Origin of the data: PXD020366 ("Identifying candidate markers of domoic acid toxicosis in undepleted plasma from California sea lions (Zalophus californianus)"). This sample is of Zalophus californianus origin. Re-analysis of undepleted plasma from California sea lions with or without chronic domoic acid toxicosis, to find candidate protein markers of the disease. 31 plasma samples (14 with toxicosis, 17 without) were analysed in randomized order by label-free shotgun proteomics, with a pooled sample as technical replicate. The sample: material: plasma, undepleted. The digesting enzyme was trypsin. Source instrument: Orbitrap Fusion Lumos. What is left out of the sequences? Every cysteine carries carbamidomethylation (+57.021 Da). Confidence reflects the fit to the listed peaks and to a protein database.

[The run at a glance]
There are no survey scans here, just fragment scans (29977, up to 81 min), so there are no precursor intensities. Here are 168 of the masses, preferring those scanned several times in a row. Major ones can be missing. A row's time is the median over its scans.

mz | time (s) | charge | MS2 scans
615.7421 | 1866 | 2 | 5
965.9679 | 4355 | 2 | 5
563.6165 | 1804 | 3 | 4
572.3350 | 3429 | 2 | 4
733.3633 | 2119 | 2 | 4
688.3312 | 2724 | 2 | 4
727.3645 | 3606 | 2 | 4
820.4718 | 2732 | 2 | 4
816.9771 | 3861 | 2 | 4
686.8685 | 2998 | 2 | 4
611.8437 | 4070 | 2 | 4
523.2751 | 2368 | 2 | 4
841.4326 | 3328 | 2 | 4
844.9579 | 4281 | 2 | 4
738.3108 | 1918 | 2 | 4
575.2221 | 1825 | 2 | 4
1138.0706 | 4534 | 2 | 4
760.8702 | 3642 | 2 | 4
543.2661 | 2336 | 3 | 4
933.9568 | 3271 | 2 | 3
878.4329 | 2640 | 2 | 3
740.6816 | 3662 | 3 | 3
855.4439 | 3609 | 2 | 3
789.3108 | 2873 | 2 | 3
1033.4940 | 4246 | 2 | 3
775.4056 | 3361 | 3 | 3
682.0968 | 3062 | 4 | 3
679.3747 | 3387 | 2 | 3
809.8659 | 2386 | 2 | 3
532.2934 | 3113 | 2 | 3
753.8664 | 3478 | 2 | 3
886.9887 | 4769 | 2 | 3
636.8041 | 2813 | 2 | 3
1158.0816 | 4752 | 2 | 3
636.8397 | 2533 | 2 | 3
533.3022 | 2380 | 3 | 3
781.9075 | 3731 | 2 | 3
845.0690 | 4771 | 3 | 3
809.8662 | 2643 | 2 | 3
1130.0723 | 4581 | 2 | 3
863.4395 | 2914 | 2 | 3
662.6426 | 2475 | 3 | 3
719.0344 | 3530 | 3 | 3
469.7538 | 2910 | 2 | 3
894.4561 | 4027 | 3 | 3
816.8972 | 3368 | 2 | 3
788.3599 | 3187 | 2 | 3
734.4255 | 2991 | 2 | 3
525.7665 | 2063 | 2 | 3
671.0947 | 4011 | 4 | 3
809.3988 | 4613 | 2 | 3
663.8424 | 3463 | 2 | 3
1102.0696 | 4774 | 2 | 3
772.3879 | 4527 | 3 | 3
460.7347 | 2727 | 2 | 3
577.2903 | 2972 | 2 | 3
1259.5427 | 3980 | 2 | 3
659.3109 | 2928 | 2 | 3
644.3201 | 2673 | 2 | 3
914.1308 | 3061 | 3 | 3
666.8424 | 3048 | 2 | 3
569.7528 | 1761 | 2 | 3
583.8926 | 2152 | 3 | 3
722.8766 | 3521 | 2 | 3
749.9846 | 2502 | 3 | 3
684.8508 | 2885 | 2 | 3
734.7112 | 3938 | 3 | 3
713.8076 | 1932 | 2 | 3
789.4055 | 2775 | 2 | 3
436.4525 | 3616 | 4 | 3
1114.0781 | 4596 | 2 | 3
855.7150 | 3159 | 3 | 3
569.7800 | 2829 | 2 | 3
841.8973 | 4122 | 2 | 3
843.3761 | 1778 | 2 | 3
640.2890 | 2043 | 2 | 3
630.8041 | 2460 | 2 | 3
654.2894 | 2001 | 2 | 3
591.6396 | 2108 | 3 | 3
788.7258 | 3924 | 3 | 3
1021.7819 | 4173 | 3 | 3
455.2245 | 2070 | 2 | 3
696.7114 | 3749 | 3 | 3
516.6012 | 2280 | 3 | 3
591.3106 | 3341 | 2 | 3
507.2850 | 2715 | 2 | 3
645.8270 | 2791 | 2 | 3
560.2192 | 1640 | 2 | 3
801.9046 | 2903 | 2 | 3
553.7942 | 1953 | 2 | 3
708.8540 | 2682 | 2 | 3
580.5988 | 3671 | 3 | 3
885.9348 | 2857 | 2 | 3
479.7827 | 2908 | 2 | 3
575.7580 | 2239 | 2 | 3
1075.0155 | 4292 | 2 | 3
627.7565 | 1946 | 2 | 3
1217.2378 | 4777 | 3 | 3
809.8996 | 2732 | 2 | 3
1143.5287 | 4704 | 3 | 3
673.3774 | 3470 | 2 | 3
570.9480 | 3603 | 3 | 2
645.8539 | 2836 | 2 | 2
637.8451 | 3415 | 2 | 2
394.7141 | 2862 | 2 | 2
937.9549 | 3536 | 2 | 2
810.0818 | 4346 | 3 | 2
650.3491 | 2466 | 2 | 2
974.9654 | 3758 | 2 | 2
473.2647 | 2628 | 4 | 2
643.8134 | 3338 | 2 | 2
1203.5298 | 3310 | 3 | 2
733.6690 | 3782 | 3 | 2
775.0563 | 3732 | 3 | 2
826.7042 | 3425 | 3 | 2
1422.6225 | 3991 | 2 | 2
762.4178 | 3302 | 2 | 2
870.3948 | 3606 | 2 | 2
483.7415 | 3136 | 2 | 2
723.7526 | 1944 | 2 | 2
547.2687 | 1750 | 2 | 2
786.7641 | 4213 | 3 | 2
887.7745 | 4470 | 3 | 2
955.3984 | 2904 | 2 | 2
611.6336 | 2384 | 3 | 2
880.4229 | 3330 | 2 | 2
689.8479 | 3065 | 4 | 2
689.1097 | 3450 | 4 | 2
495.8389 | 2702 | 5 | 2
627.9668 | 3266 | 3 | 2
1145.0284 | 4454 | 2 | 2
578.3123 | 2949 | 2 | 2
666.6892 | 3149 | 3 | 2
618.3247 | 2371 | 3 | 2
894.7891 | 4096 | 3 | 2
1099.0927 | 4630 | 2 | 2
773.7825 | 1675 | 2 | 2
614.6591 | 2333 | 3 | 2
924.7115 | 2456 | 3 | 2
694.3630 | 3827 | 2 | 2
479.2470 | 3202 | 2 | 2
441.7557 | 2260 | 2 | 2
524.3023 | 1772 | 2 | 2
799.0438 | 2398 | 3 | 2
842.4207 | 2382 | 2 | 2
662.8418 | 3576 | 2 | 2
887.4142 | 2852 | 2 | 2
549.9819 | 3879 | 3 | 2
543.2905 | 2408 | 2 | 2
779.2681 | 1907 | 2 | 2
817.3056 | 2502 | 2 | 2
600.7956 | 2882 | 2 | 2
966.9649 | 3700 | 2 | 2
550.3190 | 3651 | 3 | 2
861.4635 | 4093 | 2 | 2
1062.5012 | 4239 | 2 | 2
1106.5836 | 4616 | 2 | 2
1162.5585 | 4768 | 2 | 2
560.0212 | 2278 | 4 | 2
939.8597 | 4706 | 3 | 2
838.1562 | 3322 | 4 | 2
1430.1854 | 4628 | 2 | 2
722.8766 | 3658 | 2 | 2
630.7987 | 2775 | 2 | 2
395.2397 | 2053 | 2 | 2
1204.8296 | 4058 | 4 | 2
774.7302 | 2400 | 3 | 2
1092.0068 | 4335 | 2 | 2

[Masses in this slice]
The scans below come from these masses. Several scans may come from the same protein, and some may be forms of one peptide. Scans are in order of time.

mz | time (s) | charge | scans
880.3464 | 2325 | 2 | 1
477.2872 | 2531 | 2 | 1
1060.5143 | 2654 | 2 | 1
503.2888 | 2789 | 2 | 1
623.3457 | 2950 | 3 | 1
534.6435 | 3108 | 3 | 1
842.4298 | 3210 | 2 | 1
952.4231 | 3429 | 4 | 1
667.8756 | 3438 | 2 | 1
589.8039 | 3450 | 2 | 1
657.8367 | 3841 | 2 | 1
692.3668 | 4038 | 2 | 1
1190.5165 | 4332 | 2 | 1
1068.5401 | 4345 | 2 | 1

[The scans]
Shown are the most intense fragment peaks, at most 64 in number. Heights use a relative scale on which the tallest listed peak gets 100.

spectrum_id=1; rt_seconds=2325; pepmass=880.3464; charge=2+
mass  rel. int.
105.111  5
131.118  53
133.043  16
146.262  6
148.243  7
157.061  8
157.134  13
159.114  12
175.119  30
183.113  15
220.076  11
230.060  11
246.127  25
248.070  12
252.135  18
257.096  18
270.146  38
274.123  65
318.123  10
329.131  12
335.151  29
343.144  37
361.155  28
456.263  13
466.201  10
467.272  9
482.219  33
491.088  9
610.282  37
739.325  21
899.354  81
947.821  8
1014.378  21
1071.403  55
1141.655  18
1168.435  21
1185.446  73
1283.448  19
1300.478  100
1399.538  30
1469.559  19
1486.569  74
Proposed sequence: LCSVDNGDCEQFCR, 0.99
Protein: Coagulation factor X (F10, A0A6J2CKC2)
Fragment ions:
- 1300.478: y10
- 899.354: y6
- 1486.569: y12
- 1185.446: y9
- 274.123: b2
- 1071.403: y8
- 343.144: b3-H2O
- 610.282: y4
- 482.219: y3
- 175.119: y1
- 1399.538: y11
- 335.151: y2
- 361.155: b3
- 246.127: a2
- 1014.378: y7
- 739.325: y5
- 1283.448: y10-NH3
- 1469.559: y12-NH3
- 133.043: imm(C(cam))
- 248.070: int. CS
- 220.076: int. CS-CO
- 230.060: int. CS-H2O
- 318.123: y2-NH3

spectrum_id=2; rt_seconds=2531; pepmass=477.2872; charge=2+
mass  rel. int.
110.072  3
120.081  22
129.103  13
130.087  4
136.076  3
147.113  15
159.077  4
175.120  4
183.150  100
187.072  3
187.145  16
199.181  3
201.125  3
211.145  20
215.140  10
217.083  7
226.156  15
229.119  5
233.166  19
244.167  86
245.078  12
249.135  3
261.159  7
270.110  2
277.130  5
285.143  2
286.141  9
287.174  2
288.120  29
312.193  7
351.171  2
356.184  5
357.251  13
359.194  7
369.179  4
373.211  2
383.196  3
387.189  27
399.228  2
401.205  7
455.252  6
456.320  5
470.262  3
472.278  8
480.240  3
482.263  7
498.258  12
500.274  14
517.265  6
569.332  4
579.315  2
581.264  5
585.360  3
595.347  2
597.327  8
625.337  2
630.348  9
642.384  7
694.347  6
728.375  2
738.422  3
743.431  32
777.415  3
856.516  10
Proposed sequence: SEPALVLPK, 0.98
Protein: Protein prenyltransferase alpha subunit repeat-containing protein 1 isoform X1 (PTAR1, A0A6J2EVD6)
Fragment ions:
- 244.167: y2
- 147.113: y1
- 226.156: y2-H2O
- 357.251: y3
- 129.103: y1-H2O
- 498.258: b5
- 286.141: a3
- 597.327: b6
- 217.083: b2
- 456.320: y4
- 130.087: y1-NH3
- 569.332: a6
- 470.262: a5
- 579.315: b6-H2O

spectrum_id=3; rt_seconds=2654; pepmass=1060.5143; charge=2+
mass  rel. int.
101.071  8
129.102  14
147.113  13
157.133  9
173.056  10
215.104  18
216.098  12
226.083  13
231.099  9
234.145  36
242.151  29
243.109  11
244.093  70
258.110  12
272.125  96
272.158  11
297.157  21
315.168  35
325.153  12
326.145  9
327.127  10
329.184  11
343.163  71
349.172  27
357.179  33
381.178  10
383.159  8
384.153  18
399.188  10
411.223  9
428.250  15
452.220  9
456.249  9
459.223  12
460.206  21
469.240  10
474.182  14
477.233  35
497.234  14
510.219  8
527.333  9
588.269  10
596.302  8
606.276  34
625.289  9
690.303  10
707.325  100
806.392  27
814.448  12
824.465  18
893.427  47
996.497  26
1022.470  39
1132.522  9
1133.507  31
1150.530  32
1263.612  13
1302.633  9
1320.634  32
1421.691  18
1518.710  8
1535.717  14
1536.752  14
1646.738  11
Proposed sequence: unidentified

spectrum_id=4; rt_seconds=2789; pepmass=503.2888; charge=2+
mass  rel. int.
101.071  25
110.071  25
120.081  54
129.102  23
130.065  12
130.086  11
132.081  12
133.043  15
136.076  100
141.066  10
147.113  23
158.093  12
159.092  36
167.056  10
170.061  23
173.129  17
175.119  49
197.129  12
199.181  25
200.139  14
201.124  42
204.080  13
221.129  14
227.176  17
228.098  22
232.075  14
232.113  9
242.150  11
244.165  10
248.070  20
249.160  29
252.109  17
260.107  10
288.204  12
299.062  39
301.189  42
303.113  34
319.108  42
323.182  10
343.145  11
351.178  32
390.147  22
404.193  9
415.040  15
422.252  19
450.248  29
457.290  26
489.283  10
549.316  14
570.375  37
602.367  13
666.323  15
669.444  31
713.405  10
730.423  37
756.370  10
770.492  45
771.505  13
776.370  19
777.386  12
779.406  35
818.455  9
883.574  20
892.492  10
Proposed sequence: unassigned

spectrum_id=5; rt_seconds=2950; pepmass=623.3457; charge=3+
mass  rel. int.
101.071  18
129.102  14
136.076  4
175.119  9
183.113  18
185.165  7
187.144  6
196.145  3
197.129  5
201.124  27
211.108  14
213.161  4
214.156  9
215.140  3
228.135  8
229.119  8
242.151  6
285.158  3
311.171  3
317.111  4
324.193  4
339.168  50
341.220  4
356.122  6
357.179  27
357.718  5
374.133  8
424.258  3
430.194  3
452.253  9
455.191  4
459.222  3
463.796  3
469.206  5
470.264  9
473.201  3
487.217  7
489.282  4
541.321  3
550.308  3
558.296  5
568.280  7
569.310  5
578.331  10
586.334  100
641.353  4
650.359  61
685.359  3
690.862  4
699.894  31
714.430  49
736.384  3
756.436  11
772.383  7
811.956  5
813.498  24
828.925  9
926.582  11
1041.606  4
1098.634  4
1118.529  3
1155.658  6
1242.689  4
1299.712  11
Proposed sequence: unknown

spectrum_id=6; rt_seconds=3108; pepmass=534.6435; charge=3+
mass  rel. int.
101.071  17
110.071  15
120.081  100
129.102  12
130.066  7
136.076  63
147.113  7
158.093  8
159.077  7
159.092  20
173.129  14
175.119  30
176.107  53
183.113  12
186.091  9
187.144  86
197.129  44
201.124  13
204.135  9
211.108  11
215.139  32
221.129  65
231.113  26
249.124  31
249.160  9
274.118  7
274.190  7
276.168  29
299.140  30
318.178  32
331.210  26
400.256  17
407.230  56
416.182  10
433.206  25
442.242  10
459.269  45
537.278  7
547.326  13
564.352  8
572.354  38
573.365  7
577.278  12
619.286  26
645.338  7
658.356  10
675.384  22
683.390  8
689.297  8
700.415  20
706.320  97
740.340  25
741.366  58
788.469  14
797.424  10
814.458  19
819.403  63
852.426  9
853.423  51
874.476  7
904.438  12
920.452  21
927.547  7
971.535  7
Proposed sequence: KGTIFQLNQLQGVR, 0.99
Protein: Lactotransferrin (LTF, A0A6J2CIC0)
Fragment ions:
- 120.081: imm(F)
- 459.269: y4
- 572.354: y5
- 175.119: y1
- 331.210: y3
- 675.384: b6
- 700.415: y6
- 814.458: y7
- 101.071: imm(Q)
- 400.256: b4
- 788.469: b7
- 547.326: b5
- 442.242: y4-NH3
- 658.356: b6-NH3
- 797.424: y7-NH3
- 683.390: y6-NH3
- 158.093: y1-NH3
- 274.190: y2
- 927.547: y8

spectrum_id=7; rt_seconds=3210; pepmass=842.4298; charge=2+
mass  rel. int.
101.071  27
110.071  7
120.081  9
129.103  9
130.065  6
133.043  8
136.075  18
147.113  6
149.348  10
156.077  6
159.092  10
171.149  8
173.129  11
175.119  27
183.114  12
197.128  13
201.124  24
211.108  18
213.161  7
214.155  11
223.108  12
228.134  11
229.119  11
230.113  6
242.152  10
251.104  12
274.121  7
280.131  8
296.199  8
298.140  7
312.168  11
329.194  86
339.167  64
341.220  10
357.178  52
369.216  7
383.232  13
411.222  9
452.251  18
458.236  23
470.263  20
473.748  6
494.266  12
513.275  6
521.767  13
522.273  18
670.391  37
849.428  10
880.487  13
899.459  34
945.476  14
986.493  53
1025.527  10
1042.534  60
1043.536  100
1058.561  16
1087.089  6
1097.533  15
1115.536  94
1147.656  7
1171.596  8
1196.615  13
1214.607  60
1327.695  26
Proposed sequence: no confident match

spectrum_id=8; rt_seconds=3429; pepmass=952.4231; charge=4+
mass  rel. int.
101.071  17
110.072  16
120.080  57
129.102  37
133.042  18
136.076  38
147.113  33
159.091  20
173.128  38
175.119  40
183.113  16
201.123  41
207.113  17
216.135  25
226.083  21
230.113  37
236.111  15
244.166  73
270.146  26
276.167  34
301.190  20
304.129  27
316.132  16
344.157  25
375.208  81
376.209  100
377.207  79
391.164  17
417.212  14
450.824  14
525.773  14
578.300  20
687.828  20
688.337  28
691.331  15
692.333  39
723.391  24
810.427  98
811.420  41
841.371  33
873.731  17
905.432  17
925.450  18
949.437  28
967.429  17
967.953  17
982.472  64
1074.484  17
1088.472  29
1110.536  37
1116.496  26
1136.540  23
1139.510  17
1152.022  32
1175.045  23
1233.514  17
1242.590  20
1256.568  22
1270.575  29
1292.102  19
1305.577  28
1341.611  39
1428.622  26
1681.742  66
Proposed sequence: LSSSFSITQNMFCAGYDSKPQDACQGDSGGPHVTR isolated at M+1, 0.85
Protein: Coagulation factor X (F10, A0A6J2CKC2)
Fragment ions:
- 810.427: y8
- 1681.742: y16
- 982.472: y10
- 120.080: imm(F)
- 201.123: b2
- 175.119: y1
- 1341.611: y13
- 136.076: imm(Y)
- 173.128: a2
- 230.113: int. TQ
- 1110.536: y11
- 276.167: y2
- 841.371: y16^2
- 1152.022: y22^2
- 1270.575: y12
- 1305.577: y24^2
- 1116.496: y21^2
- 270.146: b3-H2O
- 344.157: int. TQN
- 216.135: int. SK
- 723.391: y7
- 925.450: y9
- 133.042: imm(C(cam))
- 905.432: y17^2
- 101.071: imm(Q)
- 183.113: b2-H2O
- 110.072: imm(H)

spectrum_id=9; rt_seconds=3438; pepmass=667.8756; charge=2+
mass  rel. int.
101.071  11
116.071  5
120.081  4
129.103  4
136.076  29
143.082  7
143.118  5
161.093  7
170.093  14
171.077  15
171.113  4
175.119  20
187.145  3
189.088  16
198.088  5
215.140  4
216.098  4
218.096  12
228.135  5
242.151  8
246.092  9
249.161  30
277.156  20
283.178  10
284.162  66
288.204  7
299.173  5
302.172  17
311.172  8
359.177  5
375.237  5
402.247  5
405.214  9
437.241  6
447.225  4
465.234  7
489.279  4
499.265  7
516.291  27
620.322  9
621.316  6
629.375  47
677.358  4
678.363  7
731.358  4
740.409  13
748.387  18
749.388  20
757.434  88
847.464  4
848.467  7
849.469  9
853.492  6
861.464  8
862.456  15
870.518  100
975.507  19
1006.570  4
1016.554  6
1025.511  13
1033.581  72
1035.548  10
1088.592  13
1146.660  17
Proposed sequence: LGSAYVTAVANLR, 0.65
Protein: Lactotransferrin (LTF, A0A6J2CIC0), if the peptide is right
Fragment ions:
- 136.076: imm(Y)
- 175.119: y1
- 311.172: b4-H2O
- 288.204: y2
- 143.118: a2
- 402.247: y3
- 171.113: b2
- 1006.570: y9

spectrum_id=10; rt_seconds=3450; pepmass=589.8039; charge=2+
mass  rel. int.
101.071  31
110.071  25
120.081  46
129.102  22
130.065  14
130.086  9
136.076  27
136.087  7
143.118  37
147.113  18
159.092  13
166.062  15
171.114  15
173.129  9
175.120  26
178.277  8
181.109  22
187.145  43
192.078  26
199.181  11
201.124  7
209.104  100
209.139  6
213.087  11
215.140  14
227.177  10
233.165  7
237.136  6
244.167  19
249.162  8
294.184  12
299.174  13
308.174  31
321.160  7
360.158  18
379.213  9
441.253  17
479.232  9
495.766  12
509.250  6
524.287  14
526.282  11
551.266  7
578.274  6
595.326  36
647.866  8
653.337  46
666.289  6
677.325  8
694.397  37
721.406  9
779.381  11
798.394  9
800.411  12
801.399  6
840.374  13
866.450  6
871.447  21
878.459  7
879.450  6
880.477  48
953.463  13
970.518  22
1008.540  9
Proposed sequence: AHVAFPDFFK, 0.99
Protein: Sucrase-isomaltase, intestinal isoform X1 (SI, A0A6J2CFE6)
Fragment ions:
- 209.104: b2
- 653.337: y5
- 120.081: imm(F)
- 308.174: b3
- 110.071: imm(H)
- 970.518: y8
- 181.109: a2
- 129.102: y1-H2O
- 871.447: y7
- 360.158: int. FPD
- 147.113: y1
- 441.253: y3
- 953.463: y8-NH3
- 800.411: y6
- 294.184: y2
- 526.282: b5
- 130.086: y1-NH3
- 379.213: b4

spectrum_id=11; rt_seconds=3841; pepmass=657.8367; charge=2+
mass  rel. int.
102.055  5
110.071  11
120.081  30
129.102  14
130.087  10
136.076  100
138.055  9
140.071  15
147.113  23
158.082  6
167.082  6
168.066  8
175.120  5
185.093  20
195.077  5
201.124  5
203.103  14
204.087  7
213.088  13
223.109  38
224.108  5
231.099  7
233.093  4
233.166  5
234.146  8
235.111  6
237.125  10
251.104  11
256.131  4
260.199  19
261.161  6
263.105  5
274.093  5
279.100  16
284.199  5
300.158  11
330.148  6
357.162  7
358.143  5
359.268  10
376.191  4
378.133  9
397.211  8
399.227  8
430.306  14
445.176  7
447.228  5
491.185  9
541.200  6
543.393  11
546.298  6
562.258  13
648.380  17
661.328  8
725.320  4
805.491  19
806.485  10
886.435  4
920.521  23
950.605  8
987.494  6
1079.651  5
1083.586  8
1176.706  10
Proposed sequence: ETYDFDIAVIK isolated at M+1, 0.99
Protein: Coagulation factor X (F10, A0A6J2CKC2)
Fragment ions:
- 136.076: imm(Y)
- 120.081: imm(F)
- 920.521: y8
- 147.113: y1
- 260.199: y2
- 805.491: y7
- 279.100: int. YD
- 129.102: y1-H2O
- 430.306: y4
- 203.103: a2
- 213.088: b2-H2O
- 300.158: int. DIA
- 543.393: y5
- 251.104: int. YD-CO
- 359.268: y3
- 130.087: y1-NH3
- 378.133: int. DFD
- 491.185: b4-H2O
- 1083.586: y9
- 399.227: int. DIAV
- 231.099: b2
- 541.200: int. YDFD
- 235.111: int. DF-CO
- 284.199: int. IAV
- 447.228: int. FDIA
- 263.105: int. DF
- 102.055: a1
- 376.191: int. FDI

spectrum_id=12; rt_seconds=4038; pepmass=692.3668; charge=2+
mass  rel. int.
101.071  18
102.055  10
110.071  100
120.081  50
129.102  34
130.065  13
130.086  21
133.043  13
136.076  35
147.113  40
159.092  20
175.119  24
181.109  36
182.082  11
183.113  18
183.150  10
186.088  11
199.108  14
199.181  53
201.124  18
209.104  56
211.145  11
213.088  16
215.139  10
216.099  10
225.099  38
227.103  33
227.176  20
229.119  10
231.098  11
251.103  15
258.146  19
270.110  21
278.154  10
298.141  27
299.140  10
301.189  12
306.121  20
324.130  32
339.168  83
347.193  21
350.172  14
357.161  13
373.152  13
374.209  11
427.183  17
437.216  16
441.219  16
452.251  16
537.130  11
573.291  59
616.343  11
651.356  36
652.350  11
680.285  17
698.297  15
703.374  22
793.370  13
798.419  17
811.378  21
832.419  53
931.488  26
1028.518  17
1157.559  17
Proposed sequence: LLETEFPLYMK, 0.95
Protein: Protein S100 (S100A8, A0A6J2ENV6)
Fragment ions:
- 199.181: a2
- 120.081: imm(F)
- 147.113: y1
- 651.356: y5
- 136.076: imm(Y)
- 129.102: y1-H2O
- 130.086: y1-NH3
- 227.176: b2
- 1157.559: y9
- 798.419: y6
- 1028.518: y8
- 441.219: y3
- 374.209: int. PLY
- 278.154: y2
- 102.055: imm(E)

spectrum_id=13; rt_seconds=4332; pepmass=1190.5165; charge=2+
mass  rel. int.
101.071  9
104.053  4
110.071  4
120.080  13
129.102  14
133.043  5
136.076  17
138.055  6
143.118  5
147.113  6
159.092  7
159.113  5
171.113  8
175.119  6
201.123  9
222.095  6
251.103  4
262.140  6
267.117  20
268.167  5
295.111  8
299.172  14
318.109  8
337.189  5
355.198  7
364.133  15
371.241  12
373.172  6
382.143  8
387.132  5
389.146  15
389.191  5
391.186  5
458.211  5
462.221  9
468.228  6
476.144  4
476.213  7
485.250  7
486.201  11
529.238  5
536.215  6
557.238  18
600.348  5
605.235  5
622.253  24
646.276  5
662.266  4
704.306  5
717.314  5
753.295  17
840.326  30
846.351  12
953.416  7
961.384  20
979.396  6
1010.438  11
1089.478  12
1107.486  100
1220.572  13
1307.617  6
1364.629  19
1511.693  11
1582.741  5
Proposed sequence: unidentified

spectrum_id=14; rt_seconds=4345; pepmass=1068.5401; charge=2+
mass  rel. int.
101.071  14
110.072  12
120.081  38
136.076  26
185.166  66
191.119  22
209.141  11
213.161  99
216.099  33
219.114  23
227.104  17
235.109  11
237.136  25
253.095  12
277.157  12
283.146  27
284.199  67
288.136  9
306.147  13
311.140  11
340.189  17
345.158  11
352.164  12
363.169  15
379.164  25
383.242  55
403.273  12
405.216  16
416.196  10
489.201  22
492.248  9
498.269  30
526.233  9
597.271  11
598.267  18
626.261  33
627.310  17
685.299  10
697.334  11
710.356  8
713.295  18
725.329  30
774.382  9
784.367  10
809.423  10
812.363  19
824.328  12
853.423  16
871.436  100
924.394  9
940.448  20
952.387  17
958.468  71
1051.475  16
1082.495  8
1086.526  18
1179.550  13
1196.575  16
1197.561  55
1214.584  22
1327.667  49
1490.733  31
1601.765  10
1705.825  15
Proposed sequence: no reliable match

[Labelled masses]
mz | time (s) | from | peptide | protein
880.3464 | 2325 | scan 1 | LCSVDNGDCEQFCR | F10
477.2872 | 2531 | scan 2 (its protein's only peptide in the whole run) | SEPALVLPK | PTAR1 (rests on one peptide)
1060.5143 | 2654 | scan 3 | unknown | -
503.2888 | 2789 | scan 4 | unknown | -
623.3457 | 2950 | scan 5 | unknown | -
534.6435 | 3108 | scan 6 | KGTIFQLNQLQGVR | LTF
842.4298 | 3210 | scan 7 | unknown | -
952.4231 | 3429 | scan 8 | LSSSFSITQNMFCAGYDSKPQDACQGDSGGPHVTR isolated at M+1 | F10
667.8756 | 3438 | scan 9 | LGSAYVTAVANLR (uncertain) | LTF, if the peptide is right
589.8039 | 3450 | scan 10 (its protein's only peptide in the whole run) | AHVAFPDFFK | Sucrase-isomaltase, intestinal isoform X1 (A0A6J2CFE6) (rests on one peptide)
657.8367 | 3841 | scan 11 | ETYDFDIAVIK isolated at M+1 | F10
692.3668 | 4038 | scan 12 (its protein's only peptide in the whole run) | LLETEFPLYMK | S100A8 (rests on one peptide)
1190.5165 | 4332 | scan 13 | unknown | -
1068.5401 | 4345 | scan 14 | unknown | -

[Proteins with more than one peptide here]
- Scans 1, 8 and 11: 3 peptides of Coagulation factor X (F10, A0A6J2CKC2). These scans cover residues 128-141, 319-329 and 394-428 of its 486 residues.